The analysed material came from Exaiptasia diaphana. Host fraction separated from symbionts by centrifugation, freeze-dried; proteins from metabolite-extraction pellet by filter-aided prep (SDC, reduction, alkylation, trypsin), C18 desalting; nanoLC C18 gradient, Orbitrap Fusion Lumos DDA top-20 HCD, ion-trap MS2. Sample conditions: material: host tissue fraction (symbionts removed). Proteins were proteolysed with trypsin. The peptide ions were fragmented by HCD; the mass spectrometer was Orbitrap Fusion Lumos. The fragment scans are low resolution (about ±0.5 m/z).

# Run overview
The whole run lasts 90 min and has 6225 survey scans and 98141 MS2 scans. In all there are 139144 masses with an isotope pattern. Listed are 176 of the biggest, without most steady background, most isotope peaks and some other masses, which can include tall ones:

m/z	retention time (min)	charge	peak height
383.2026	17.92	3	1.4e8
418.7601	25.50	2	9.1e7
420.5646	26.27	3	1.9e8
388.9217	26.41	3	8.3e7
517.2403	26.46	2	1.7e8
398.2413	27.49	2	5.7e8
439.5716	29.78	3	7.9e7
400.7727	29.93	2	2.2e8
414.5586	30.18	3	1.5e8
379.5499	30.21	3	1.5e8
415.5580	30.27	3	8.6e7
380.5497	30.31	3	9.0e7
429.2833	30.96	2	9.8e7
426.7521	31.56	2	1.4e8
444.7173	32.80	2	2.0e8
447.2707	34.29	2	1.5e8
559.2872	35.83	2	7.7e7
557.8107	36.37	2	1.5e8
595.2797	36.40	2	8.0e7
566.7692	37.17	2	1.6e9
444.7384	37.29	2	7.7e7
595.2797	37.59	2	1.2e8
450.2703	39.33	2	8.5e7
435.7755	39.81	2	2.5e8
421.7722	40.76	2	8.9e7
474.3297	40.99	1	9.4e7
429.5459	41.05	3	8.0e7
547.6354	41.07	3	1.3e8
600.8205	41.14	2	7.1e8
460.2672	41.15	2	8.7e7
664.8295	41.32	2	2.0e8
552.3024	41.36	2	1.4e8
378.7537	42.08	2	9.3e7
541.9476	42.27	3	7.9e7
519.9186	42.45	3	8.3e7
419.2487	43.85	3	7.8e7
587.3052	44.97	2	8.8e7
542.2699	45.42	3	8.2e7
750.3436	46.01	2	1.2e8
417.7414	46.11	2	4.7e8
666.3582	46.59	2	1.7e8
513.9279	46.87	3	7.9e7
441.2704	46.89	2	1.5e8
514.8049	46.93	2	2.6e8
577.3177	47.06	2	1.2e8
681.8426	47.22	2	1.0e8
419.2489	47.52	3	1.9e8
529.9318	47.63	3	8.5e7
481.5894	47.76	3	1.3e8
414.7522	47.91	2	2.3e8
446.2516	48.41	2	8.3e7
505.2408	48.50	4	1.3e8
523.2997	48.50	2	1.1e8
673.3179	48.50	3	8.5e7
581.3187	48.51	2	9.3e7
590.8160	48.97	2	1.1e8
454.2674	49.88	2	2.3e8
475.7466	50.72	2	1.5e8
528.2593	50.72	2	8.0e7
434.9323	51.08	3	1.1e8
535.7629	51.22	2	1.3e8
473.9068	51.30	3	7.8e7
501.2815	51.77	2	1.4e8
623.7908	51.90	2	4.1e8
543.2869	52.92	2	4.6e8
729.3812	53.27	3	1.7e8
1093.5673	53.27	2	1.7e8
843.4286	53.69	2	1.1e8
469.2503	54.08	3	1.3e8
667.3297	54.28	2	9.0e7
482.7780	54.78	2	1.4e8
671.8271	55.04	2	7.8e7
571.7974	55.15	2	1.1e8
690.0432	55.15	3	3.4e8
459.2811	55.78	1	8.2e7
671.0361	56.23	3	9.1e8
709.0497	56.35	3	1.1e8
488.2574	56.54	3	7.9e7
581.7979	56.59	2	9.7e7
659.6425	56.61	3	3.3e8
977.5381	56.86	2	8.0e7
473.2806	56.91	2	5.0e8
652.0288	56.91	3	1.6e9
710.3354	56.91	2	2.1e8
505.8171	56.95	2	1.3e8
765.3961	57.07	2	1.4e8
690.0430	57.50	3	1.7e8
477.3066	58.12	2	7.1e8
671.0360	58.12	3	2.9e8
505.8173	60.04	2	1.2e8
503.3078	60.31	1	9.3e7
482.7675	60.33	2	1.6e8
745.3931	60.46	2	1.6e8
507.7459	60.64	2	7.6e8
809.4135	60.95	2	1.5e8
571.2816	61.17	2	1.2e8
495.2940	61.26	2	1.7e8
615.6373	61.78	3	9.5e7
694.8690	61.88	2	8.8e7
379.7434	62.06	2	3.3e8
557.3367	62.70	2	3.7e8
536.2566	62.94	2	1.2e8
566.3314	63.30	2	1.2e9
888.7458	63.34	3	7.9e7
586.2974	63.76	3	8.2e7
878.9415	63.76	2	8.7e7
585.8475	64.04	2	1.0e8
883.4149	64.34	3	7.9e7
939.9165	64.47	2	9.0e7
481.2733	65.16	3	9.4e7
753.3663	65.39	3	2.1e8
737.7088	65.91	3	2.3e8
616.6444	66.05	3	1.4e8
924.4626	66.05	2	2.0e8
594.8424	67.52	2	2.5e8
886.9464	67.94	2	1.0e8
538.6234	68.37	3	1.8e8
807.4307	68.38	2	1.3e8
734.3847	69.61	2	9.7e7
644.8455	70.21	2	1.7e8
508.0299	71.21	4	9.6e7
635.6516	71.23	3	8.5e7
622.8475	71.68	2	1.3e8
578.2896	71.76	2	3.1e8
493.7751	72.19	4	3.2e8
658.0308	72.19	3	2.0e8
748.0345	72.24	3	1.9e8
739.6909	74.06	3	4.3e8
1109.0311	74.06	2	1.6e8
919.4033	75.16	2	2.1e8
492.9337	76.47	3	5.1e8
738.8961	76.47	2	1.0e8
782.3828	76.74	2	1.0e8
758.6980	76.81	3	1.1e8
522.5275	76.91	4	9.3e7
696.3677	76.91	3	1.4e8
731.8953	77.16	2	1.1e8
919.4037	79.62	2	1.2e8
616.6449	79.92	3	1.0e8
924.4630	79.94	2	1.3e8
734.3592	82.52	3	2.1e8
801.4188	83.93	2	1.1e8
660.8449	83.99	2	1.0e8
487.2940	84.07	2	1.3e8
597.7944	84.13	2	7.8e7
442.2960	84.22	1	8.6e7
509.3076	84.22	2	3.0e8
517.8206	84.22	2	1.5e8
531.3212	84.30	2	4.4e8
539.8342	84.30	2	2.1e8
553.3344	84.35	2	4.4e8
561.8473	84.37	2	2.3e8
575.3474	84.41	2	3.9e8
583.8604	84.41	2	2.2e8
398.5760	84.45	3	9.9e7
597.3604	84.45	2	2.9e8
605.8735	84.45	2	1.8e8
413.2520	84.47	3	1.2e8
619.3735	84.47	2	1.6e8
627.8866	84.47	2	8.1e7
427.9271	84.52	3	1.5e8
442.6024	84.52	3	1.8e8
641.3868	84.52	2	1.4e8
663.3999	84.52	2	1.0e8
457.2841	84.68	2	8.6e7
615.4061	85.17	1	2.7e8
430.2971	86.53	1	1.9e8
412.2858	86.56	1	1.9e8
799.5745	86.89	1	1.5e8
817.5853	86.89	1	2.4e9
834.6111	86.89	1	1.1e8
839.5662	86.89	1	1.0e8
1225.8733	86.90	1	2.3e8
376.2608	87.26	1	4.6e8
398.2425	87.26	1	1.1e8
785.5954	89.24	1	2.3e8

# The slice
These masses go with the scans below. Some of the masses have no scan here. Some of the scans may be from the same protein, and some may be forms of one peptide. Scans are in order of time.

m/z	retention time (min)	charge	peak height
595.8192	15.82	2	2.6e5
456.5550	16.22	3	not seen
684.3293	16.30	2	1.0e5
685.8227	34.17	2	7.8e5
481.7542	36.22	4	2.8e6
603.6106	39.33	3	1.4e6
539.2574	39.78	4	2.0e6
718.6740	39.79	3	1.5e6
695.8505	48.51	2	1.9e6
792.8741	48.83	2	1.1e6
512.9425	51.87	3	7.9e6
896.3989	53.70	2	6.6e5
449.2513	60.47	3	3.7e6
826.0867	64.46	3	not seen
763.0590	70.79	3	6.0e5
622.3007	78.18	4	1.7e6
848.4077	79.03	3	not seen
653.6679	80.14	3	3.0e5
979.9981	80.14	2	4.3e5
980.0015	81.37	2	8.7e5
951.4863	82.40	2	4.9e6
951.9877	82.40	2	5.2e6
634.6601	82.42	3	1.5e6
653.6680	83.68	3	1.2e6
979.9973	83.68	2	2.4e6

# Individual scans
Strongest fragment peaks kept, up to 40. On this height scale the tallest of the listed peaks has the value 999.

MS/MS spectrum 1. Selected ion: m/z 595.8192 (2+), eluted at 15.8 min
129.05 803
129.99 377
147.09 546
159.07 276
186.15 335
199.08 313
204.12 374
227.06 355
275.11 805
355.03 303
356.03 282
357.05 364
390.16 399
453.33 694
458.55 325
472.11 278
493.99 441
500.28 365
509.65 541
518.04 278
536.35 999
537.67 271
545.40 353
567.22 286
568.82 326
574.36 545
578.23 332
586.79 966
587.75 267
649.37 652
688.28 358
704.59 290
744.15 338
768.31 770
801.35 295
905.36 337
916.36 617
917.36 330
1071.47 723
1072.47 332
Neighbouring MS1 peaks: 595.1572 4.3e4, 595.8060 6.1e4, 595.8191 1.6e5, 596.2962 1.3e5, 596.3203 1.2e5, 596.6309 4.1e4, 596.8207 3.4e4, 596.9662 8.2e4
Rank 1: TALHH(+57.02)AIDAGK
Chance of being right: 65%
Next best: TALH(+57.02)HAIDAGK 5%
The fragments leave the site open.
Interpreted peaks (top candidate): 129.05 y1-H2O; 147.09 y1; 186.15 y2-H2O; 204.12 y2; 275.11 y3; 390.16 y4; 453.33 y8^2; 509.65 y9^2; 545.40 y10^2; 574.36 y6; 586.79 p-H2O^2; 688.28 b6; 768.31 y7; 801.35 b7; 905.36 y8; 916.36 b8; 917.36 b8 isotope

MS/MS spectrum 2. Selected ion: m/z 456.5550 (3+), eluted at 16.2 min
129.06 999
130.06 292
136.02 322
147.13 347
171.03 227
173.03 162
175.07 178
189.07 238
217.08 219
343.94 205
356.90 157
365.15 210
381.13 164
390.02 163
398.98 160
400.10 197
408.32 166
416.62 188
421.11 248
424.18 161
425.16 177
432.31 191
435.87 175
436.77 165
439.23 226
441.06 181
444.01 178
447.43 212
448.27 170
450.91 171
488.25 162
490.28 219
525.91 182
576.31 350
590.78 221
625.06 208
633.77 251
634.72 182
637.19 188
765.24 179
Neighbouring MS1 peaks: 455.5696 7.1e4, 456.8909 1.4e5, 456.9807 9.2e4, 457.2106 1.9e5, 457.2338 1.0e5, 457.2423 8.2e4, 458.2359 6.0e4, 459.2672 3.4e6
Rank 1: TDTATLKDTNC(+57.02)K
Chance of being right: 99%
Interpreted peaks: 129.06 y1-H2O; 147.13 y1; 189.07 a2; 217.08 b2; 421.11 y3; 424.18 b8^2; 490.28 b5 or y8^2; 525.91 y9^2; 576.31 y10^2; 633.77 y11^2; 637.19 y5; 765.24 y6

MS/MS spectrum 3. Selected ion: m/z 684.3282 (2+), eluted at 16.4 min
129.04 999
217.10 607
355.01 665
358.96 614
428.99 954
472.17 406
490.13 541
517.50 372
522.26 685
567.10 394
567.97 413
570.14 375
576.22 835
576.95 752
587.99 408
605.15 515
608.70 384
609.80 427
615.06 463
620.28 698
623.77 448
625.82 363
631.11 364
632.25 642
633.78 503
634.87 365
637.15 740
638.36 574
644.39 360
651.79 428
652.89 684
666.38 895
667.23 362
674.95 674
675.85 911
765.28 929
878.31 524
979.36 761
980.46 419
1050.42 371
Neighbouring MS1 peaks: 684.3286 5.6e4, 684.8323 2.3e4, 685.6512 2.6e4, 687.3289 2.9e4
The same neutral mass as scan 2, at another charge and at about the same time. The peaks in common include scan 2's b2, y5, y6, y10^2 and y11^2.
Rank 1: TDTATLKDTNC(+57.02)K
Chance of being right: 99%
Interpreted peaks: 129.04 y1-H2O; 217.10 b2; 472.17 b5-H2O; 490.13 b5; 522.26 y4; 576.22 y10^2; 633.78 y11^2; 637.15 y5; 674.95 p-H2O^2; 765.28 y6; 878.31 y7; 979.36 y8; 980.46 y8 isotope; 1050.42 y9

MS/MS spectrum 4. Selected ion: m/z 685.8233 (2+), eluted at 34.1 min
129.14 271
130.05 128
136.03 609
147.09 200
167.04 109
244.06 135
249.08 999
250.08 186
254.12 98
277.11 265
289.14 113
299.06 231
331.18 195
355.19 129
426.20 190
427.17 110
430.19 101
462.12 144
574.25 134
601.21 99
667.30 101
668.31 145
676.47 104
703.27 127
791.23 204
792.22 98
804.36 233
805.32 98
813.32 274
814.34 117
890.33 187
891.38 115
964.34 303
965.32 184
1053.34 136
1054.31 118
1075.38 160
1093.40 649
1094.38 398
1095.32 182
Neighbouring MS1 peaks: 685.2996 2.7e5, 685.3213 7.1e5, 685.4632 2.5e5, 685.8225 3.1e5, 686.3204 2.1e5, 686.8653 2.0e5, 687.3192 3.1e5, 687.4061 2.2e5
Rank 1: YIEC(+57.02)TENEAIK isolated at M+1
Chance of being right: 99%
Interpreted peaks: 129.14 y1-H2O; 147.09 y1; 249.08 a2; 277.11 b2; 331.18 y3; 574.25 y5; 667.30 b5; 676.47 p-H2O^2; 703.27 y6; 804.36 y7; 805.32 y7 isotope; 964.34 y8; 965.32 y8 isotope; 1075.38 y9-H2O; 1093.40 y9; 1094.38 y9 isotope

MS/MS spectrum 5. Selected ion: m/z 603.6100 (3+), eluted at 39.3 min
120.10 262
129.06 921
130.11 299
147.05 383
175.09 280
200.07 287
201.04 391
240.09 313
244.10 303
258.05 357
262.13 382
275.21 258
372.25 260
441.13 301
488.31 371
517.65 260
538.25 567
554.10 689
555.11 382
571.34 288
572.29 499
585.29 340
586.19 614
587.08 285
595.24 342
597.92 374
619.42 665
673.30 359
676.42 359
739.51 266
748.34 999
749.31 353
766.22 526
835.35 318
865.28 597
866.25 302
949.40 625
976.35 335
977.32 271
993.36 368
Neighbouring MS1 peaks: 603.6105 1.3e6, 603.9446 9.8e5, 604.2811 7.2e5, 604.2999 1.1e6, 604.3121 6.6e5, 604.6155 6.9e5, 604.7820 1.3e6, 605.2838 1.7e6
Rank 1: QEAENPFQVTC(+57.02)DKDK
Chance of being right: 99%
Interpreted peaks: 120.10 imm(F); 129.06 y1-H2O; 147.05 y1; 240.09 b2-H2O; 258.05 b2; 262.13 y2; 372.25 y3-H2O; 572.29 b5; 597.92 p-H2O^3; 619.42 y10^2; 676.42 y11^2; 766.22 y6; 865.28 y7; 866.25 y7 isotope; 993.36 y8

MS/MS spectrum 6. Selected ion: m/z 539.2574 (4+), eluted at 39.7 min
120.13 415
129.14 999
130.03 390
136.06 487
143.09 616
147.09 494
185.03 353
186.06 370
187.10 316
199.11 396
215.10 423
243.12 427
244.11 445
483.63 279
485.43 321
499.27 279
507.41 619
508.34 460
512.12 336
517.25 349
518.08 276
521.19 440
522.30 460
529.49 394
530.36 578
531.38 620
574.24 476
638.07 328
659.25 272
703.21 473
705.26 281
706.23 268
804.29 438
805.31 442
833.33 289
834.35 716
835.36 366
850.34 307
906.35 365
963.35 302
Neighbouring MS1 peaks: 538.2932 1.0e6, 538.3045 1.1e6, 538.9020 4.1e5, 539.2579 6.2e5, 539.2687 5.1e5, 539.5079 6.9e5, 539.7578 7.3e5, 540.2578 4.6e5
Rank 1: GKSPDGDKYIEC(+57.02)TENEAIK
Chance of being right: 90%
Interpreted peaks: 136.06 imm(Y); 147.09 y1; 186.06 b2; 243.12 b5^2 or y2-NH3; 531.38 b10^2; 574.24 y5; 703.21 y6; 804.29 y7

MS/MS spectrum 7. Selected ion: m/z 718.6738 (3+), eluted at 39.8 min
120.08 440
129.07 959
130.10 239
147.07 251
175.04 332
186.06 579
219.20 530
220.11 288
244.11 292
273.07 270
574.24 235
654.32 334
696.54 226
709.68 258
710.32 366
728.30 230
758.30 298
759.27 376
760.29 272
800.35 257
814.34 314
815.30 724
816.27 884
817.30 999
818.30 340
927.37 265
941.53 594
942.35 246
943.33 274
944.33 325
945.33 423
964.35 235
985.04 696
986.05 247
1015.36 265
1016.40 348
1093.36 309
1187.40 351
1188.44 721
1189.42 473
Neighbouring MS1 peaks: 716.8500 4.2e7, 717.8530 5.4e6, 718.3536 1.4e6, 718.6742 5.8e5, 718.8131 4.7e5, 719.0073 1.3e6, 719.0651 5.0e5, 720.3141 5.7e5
The same neutral mass as scan 6, in a different charge state and at about the same time. Recurring here: that scan's b2, y1 and y5.
Rank 1: GKSPDGDKYIEC(+57.02)TENEAIK
Chance of being right: 90%
Interpreted peaks: 129.07 y1-H2O; 147.07 y1; 186.06 b2; 273.07 b3; 574.24 y5; 941.53 y16^2; 964.35 y8; 985.04 y17^2; 1093.36 y9

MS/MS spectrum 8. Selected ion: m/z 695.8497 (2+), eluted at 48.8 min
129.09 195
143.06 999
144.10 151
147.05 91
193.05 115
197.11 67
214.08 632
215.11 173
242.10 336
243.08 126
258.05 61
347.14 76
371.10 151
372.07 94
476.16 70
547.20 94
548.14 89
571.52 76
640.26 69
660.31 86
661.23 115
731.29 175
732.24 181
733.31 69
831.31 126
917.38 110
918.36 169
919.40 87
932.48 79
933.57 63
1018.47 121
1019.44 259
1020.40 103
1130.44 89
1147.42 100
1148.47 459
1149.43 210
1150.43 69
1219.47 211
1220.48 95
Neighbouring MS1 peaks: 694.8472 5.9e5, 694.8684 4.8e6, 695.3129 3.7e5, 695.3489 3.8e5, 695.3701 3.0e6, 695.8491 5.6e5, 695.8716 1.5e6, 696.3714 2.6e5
Rank 1: (+57.02)-QDDLSSSIMLPK
Chance of being right: 25%
Next best: EIEWETENVIK isolated at M+1 15%; QDDLSSSIM(+57.02)LPK 5%
Interpreted peaks (top candidate): 129.09 y1-H2O; 147.05 y1; 1130.44 b10-NH3; 1147.42 b10

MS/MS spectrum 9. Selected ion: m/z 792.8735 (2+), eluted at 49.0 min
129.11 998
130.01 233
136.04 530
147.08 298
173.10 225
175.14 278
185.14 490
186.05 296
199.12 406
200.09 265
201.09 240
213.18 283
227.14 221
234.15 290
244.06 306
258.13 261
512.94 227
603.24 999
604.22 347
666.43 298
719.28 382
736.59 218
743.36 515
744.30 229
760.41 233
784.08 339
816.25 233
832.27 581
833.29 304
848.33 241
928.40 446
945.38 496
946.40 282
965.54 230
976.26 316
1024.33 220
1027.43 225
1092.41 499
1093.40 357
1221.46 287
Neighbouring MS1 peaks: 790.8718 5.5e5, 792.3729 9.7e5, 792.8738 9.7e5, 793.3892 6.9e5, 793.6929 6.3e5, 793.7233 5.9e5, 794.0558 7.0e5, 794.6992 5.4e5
Rank 1: YAQEFINDPTTER isolated at M+1
Chance of being right: 99%
Interpreted peaks: 175.14 y1; 603.24 y5; 604.22 y5 isotope; 666.43 y11-H2O^2; 832.27 y7; 833.29 y7 isotope; 848.33 b7-H2O; 928.40 y8-NH3; 945.38 y8; 946.40 y8 isotope; 1092.41 y9; 1093.40 y9 isotope; 1221.46 y10

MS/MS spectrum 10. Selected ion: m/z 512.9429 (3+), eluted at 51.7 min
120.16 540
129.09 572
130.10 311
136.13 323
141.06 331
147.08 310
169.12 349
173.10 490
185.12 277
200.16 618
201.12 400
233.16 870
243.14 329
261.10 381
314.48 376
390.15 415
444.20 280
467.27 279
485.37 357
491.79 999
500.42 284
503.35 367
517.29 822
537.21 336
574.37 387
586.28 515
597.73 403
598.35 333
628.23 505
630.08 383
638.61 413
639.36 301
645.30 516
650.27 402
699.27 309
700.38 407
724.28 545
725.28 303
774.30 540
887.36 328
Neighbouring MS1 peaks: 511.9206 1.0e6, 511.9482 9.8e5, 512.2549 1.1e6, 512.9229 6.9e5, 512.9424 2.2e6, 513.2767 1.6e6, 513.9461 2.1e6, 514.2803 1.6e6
Rank 1: M(+15.99)IEFLLEQGANKK
Chance of being right: 99%
Interpreted peaks: 120.16 imm(F); 129.09 y1-H2O; 147.08 y1; 233.16 a2; 261.10 b2; 390.15 b3; 444.20 y8^2; 500.42 y9^2 or y5-NH3; 517.29 y5; 537.21 b4; 574.37 y10^2; 645.30 y6; 650.27 b5; 774.30 y7; 887.36 y8

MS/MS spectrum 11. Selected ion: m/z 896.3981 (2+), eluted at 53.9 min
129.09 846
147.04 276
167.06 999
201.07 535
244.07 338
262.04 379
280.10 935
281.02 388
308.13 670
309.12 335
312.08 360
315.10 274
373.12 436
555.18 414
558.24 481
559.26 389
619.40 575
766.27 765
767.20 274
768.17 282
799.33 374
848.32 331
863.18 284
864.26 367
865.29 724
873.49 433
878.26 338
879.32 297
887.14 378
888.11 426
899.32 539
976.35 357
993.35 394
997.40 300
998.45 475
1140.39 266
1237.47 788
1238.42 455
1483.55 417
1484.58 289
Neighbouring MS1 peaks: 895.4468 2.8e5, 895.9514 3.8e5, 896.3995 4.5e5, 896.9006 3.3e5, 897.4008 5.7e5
Relative to scan 5, this peptide measures about 17.03 Da lighter. Recurring here: that scan's y1, y2, y6, y7, y8 and y10^2. Moved by the same mass: scan 5's b5 to 555.18.
Rank 1: (-17.03)-QEAENPFQVTC(+57.02)DKDK
Chance of being right: 99%
Interpreted peaks: 129.09 y1-H2O; 147.04 y1; 262.04 y2; 312.08 b3; 555.18 b5; 619.40 y10^2; 766.27 y6; 767.20 y6 isotope; 799.33 b7; 865.29 y7; 887.14 p-H2O^2; 993.35 y8; 1140.39 y9; 1237.47 y10; 1238.42 y10 isotope

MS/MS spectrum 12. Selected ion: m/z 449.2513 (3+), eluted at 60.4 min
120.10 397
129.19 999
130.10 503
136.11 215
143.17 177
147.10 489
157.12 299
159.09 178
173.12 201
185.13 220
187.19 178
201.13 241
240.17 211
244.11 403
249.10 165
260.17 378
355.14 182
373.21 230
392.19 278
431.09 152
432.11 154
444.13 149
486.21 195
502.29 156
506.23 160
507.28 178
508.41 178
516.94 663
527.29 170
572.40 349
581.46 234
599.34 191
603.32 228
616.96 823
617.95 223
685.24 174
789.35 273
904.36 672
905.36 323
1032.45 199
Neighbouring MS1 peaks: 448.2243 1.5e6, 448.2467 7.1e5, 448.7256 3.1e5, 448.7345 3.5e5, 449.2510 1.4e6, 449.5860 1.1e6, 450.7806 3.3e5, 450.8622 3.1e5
Rank 1: IAEKDWTEILK
Chance of being right: 99%
Interpreted peaks: 147.10 y1; 157.12 a2; 159.09 imm(W); 185.13 b2; 187.19 y3^2; 260.17 y2; 355.14 y3-H2O; 373.21 y3; 502.29 y4; 516.94 y8^2; 572.40 y9-H2O^2; 581.46 y9^2; 603.32 y5; 616.96 y10^2; 789.35 y6; 904.36 y7; 905.36 y7 isotope; 1032.45 y8

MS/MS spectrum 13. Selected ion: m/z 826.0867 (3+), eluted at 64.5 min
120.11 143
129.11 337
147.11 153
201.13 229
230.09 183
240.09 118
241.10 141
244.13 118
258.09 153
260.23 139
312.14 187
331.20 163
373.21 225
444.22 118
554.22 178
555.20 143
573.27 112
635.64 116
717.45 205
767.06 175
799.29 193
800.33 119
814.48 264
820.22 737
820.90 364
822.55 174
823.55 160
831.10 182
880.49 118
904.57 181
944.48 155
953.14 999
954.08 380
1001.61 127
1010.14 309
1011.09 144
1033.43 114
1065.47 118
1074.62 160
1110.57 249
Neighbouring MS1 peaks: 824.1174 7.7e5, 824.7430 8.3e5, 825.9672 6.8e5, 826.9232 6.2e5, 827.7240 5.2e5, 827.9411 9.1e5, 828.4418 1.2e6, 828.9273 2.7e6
Relative to scan 5, this peptide measures about 667.43 Da heavier. Recurring here: scan 5's b2 and y1. Moved by the same mass, divided by the ion's charge: that scan's y10^2 to 953.14 (y16^2 here), y11^2 to 1010.14 (y17^2 here).
Rank 1: QEAENPFQVTC(+57.02)DKDKIEIALK
Chance of being right: 99%
Interpreted peaks: 120.11 imm(F); 129.11 y1-H2O; 147.11 y1; 230.09 a2; 240.09 b2-H2O; 241.10 b2-NH3; 258.09 b2; 260.23 y2; 312.14 b3-NH3; 331.20 y3; 444.22 y4; 554.22 b5-H2O; 573.27 y5; 635.64 y16^3 or b16^3; 717.45 y12^2; 767.06 y13^2; 799.29 b7-NH3; 800.33 b7-NH3 isotope; 814.48 y7; 820.22 p-H2O^3; 831.10 y14^2; 904.57 y15^2; 953.14 y16^2; 1010.14 y17^2; 1074.62 y18^2; 1110.57 y19^2

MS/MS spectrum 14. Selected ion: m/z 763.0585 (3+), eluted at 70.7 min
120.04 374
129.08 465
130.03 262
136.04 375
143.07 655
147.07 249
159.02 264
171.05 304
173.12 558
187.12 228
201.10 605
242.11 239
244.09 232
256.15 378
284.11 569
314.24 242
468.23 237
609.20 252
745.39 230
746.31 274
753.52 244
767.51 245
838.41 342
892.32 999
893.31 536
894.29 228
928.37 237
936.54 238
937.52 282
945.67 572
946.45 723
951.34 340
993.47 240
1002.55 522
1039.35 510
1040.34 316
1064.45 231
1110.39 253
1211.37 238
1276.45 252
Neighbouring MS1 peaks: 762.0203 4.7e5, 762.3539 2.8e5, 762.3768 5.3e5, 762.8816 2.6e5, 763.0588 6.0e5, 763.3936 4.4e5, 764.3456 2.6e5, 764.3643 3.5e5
Rank 1: IGIIGGTGIDNPDIFEDRQEK
Chance of being right: 90%
Interpreted peaks: 120.04 imm(F); 129.08 y1-H2O; 143.07 a2; 147.07 y1; 171.05 b2; 256.15 a3; 284.11 b3; 753.52 y12^2; 838.41 y14^2; 945.67 y17^2; 951.34 y7; 993.47 b11-H2O or y18-H2O^2; 1002.55 y18^2; 1064.45 y8; 1276.45 y10

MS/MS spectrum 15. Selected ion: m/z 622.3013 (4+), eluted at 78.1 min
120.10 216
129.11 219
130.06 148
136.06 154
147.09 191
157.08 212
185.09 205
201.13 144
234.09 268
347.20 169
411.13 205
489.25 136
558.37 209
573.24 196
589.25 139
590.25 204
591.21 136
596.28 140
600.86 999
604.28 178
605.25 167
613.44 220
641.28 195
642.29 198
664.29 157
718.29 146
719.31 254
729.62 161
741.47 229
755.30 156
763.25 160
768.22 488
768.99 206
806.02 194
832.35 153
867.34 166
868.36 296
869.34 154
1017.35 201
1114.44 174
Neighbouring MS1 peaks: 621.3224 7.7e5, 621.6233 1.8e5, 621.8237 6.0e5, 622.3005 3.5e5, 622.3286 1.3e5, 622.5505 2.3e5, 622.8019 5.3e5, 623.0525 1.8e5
Rank 1: SPDGDKYIEC(+57.02)TENEAIKELFK
Chance of being right: 90%
Interpreted peaks: 120.10 imm(F); 129.11 y1-H2O; 136.06 imm(Y); 147.09 y1; 157.08 a2; 185.09 b2; 664.29 y5; 741.47 y12^2; 755.30 b13^2; 763.25 b7; 768.22 y19^3; 806.02 y13^2

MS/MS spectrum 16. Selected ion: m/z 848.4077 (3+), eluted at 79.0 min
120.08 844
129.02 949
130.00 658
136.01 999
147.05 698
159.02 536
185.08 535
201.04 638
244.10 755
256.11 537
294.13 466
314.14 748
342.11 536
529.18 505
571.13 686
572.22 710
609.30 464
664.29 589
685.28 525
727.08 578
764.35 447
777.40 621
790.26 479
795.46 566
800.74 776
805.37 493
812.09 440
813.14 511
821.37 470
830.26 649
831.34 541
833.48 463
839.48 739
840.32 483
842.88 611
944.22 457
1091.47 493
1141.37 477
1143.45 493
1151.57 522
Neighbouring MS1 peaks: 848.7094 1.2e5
Rank 1: (+57.02)-SPDGDKYIEC(+57.02)TENEAIKELFK
Chance of being right: 10%
Next best: SPD(+57.02)GDKYIEC(+57.02)TENEAIKELFK 10%; SPDGD(+57.02)KYIEC(+57.02)TENEAIKELFK 10%
The fragments leave the site open.
Interpreted peaks (top candidate): 120.08 imm(F); 129.02 y1-H2O; 136.01 imm(Y); 147.05 y1; 294.13 y2; 529.18 b5; 664.29 y5; 727.08 b12^2; 777.40 y6; 944.22 y15^2; 1091.47 y9; 1151.57 y19^2

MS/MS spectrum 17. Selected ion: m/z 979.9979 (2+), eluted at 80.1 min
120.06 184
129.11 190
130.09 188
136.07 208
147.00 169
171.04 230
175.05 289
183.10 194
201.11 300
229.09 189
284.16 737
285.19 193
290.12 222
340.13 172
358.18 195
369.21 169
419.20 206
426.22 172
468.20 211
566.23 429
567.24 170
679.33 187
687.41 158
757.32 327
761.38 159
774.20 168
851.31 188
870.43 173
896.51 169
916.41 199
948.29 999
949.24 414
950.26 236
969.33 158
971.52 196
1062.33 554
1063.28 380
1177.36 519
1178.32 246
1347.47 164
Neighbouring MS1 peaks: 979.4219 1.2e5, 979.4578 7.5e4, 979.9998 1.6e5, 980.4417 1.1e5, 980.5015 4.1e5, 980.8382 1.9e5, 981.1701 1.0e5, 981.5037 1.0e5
Against scan 14, this peptide measures about 328.17 Da lighter. Recurring here: scan 14's b2 and b3. Moved by the same mass: scan 14's y10 to 948.29 (y7 here).
Rank 1: IGIIGGTGIDNPD(+57.02)IFEDR
Chance of being right: 90%
Interpreted peaks: 120.06 imm(F); 171.04 b2; 175.05 y1; 284.16 b3; 290.12 y2; 369.21 a4; 419.20 y3; 426.22 a5; 566.23 y4; 567.24 y4 isotope; 679.33 y5; 851.31 y6; 948.29 y7; 949.24 y7 isotope; 1062.33 y8; 1063.28 y8 isotope; 1177.36 y9; 1178.32 y9 isotope; 1347.47 y11

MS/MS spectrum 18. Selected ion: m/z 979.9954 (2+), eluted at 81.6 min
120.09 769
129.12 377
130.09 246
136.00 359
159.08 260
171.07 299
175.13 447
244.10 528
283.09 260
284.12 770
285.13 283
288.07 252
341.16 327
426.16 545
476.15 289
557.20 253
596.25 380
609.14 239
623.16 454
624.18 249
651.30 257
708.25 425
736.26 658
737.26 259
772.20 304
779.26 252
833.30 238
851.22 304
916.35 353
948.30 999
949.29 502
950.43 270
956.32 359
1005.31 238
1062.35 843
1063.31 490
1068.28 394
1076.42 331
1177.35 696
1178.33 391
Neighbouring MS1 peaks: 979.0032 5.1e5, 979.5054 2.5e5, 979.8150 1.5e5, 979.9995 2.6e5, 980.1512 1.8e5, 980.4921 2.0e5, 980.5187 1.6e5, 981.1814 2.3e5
Rank 1: IGIIGGTGIDNPDIFE(+57.02)DR
Chance of being right: 35%
Next best: IGIIGGTGIDNPDIFED(+57.02)R 35%
The fragments leave the site open.
Interpreted peaks (top candidate): 120.09 imm(F); 171.07 b2; 175.13 y1; 284.12 b3; 426.16 a5; 476.15 y3; 623.16 y4; 651.30 b8-H2O; 736.26 y5; 737.26 y5 isotope; 833.30 y6-H2O; 851.22 y6; 948.30 y7; 949.29 y7 isotope; 1062.35 y8; 1063.31 y8 isotope; 1177.35 y9; 1178.33 y9 isotope

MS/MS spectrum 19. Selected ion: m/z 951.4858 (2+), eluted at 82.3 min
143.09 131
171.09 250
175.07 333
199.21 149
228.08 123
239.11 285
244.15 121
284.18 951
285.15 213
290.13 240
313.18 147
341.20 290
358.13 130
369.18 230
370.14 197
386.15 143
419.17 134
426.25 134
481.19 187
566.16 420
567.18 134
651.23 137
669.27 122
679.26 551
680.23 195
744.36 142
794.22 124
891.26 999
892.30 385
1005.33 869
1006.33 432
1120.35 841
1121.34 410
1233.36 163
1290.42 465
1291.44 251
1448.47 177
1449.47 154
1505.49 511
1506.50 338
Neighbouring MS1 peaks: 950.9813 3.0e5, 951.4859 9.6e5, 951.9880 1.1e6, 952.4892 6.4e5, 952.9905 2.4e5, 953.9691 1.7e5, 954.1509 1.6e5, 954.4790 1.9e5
Compared with scan 17, the neutral mass is about 57.02 Da lighter. The peaks in common include that scan's b2, b3, y1, y2, y3, y4 and y5. Moved by the same mass: that scan's y6 to 794.22, y7 to 891.26, y8 to 1005.33, y9 to 1120.35, y11 to 1290.42.
Rank 1: IGIIGGTGIDNPDIFEDR
Chance of being right: 99%
Interpreted peaks: 143.09 a2; 171.09 b2; 175.07 y1; 284.18 b3; 290.13 y2; 369.18 a4; 419.17 y3; 426.25 a5; 566.16 y4; 567.18 y4 isotope; 651.23 b8-H2O; 669.27 b8; 679.26 y5; 680.23 y5 isotope; 744.36 y14-H2O^2; 794.22 y6; 891.26 y7; 892.30 y7 isotope; 1005.33 y8; 1006.33 y8 isotope; 1120.35 y9; 1121.34 y9 isotope; 1233.36 y10; 1290.42 y11; 1291.44 y11 isotope; 1448.47 y13; 1449.47 y13 isotope; 1505.49 y14; 1506.50 y14 isotope

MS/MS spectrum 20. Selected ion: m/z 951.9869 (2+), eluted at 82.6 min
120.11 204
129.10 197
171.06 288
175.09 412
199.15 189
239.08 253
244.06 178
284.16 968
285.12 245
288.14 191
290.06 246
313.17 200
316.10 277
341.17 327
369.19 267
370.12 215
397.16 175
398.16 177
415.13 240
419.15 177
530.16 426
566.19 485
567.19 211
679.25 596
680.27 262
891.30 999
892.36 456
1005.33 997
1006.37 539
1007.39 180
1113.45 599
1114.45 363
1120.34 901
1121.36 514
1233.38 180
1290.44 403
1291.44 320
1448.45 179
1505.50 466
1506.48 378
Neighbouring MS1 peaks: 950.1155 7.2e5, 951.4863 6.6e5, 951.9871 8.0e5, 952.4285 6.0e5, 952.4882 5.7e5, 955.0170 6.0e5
Rank 1: IGIIGGTGIDNPDIFEDR isolated at M+1
Chance of being right: 99%
Interpreted peaks: 120.11 imm(F); 171.06 b2; 175.09 y1; 284.16 b3; 290.06 y2; 369.19 a4; 397.16 b4; 419.15 y3; 566.19 y4; 567.19 y4 isotope; 679.25 y5; 680.27 y5 isotope; 891.30 y7; 892.36 y7 isotope; 1005.33 y8; 1006.37 y8 isotope; 1120.34 y9; 1121.36 y9 isotope; 1233.38 y10; 1290.44 y11; 1291.44 y11 isotope; 1448.45 y13; 1505.50 y14; 1506.48 y14 isotope

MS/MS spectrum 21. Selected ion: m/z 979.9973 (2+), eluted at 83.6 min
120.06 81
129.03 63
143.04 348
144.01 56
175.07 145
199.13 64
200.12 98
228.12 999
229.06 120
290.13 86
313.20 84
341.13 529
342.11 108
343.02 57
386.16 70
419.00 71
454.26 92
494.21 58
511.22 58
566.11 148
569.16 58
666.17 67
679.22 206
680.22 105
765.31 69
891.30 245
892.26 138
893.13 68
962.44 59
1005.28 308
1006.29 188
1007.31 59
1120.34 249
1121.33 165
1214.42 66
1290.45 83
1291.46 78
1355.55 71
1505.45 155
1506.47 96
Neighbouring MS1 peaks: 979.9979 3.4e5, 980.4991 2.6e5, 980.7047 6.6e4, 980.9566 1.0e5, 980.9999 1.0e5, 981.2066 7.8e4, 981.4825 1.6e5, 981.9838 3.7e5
The same precursor as scan 17, but 3 min later. A modification may sit on another residue here, which would move the fragments between the two sites. The peaks in common include scan 17's y1, y2, y3, y4 and y5.
Rank 1: (+57.02)-IGIIGGTGIDNPDIFEDR
Chance of being right: 75%
Interpreted peaks: 120.06 imm(F); 143.04 a1; 175.07 y1; 200.12 a2; 228.12 b2; 290.13 y2; 313.20 a3; 341.13 b3; 419.00 y3; 454.26 b4; 494.21 b5-NH3; 511.22 b5; 566.11 y4; 679.22 y5; 680.22 y5 isotope; 891.30 y7; 892.26 y7 isotope; 1005.28 y8; 1006.29 y8 isotope; 1120.34 y9; 1121.33 y9 isotope; 1290.45 y11; 1291.46 y11 isotope; 1505.45 y14; 1506.47 y14 isotope

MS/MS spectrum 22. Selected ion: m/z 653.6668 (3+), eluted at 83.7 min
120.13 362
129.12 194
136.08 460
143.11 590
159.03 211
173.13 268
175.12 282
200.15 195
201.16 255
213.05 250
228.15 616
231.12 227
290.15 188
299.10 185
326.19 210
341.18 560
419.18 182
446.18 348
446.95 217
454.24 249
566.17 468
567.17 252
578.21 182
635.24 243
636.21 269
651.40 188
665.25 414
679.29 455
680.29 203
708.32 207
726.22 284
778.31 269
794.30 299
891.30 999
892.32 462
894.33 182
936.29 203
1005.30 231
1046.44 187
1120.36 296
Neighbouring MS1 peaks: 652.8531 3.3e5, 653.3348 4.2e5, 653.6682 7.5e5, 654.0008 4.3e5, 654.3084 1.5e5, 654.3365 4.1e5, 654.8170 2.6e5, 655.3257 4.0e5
The same neutral mass as scan 17, in a different charge state, but 4 min later. A modification may sit on another residue here, which would move the fragments between the two sites. Recurring here: scan 17's y1, y2, y3, y4 and y5.
Rank 1: (+57.02)-IGIIGGTGIDNPDIFEDR
Chance of being right: 70%
Interpreted peaks: 120.13 imm(F); 143.11 a1; 175.12 y1; 200.15 a2; 228.15 b2; 290.15 y2; 341.18 b3; 419.18 y3; 446.18 y7^2; 454.24 b4; 566.17 y4; 651.40 b7-H2O; 679.29 y5; 680.29 y5 isotope; 708.32 b8-H2O; 726.22 b8; 794.30 y6; 891.30 y7; 892.32 y7 isotope; 1005.30 y8; 1120.36 y9

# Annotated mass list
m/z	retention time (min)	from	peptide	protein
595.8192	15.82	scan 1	TALHH(+57.02)AIDAGK (uncertain)	Myotrophin (A0A913YBT8), if the peptide is right
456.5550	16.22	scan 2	TDTATLKDTNC(+57.02)K	Uncharacterized protein (A0A913XS73)
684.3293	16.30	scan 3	TDTATLKDTNC(+57.02)K	Uncharacterized protein (A0A913XS73)
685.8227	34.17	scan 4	YIEC(+57.02)TENEAIK isolated at M+1	Myotrophin (A0A913YBT8)
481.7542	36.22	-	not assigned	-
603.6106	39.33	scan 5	QEAENPFQVTC(+57.02)DKDK	Uncharacterized protein (A0A913XS73)
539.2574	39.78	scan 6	GKSPDGDKYIEC(+57.02)TENEAIK	Myotrophin (A0A913YBT8)
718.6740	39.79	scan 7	GKSPDGDKYIEC(+57.02)TENEAIK	Myotrophin (A0A913YBT8)
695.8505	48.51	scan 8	(+57.02)-QDDLSSSIMLPK (only a guess)	S-methyl-5'-thioadenosine phosphorylase (A0A913YCX1), if the peptide is right
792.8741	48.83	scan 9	YAQEFINDPTTER isolated at M+1	Uncharacterized protein (A0A913XS73)
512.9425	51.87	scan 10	M(+15.99)IEFLLEQGANKK	Myotrophin (A0A913YBT8)
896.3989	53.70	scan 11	(-17.03)-QEAENPFQVTC(+57.02)DKDK	Uncharacterized protein (A0A913XS73)
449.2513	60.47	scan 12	IAEKDWTEILK	S-methyl-5'-thioadenosine phosphorylase (A0A913YCX1)
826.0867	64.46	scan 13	QEAENPFQVTC(+57.02)DKDKIEIALK	Uncharacterized protein (A0A913XS73)
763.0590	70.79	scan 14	IGIIGGTGIDNPDIFEDRQEK	S-methyl-5'-thioadenosine phosphorylase (A0A913YCX1)
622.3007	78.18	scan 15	SPDGDKYIEC(+57.02)TENEAIKELFK	Myotrophin (A0A913YBT8)
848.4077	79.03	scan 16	(+57.02)-SPDGDKYIEC(+57.02)TENEAIKELFK (only a guess)	Myotrophin (A0A913YBT8), if the peptide is right
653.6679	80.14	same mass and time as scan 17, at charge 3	IGIIGGTGIDNPD(+57.02)IFEDR	S-methyl-5'-thioadenosine phosphorylase (A0A913YCX1)
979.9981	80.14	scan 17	IGIIGGTGIDNPD(+57.02)IFEDR	S-methyl-5'-thioadenosine phosphorylase (A0A913YCX1)
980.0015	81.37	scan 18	IGIIGGTGIDNPDIFE(+57.02)DR (only a guess)	S-methyl-5'-thioadenosine phosphorylase (A0A913YCX1), if the peptide is right
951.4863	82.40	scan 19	IGIIGGTGIDNPDIFEDR	S-methyl-5'-thioadenosine phosphorylase (A0A913YCX1)
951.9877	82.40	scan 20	IGIIGGTGIDNPDIFEDR isolated at M+1	S-methyl-5'-thioadenosine phosphorylase (A0A913YCX1)
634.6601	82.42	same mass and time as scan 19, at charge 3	IGIIGGTGIDNPDIFEDR	S-methyl-5'-thioadenosine phosphorylase (A0A913YCX1)
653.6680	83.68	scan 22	(+57.02)-IGIIGGTGIDNPDIFEDR (uncertain)	S-methyl-5'-thioadenosine phosphorylase (A0A913YCX1), if the peptide is right
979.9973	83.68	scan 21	(+57.02)-IGIIGGTGIDNPDIFEDR (uncertain)	S-methyl-5'-thioadenosine phosphorylase (A0A913YCX1), if the peptide is right

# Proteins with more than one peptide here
- Scans 2, 3, 5, 9, 11 and 13: 4 peptides of Uncharacterized protein (A0A913XS73). These scans cover residues 887-899, 1047-1067 and 1078-1089 of its 1398 residues.
- Scans 4, 6, 7, 10 and 15: 4 peptides of Myotrophin (A0A913YBT8). These scans cover residues 82-117 of its 117 residues. Scans 1 and 16 may belong here too.
- Scans 12, 14, 17, 19 and 20: 3 peptides of S-methyl-5'-thioadenosine phosphorylase (A0A913YCX1). These scans cover residues 25-45 and 272-282 of its 297 residues. Scans 8, 18, 21 and 22 may belong here too.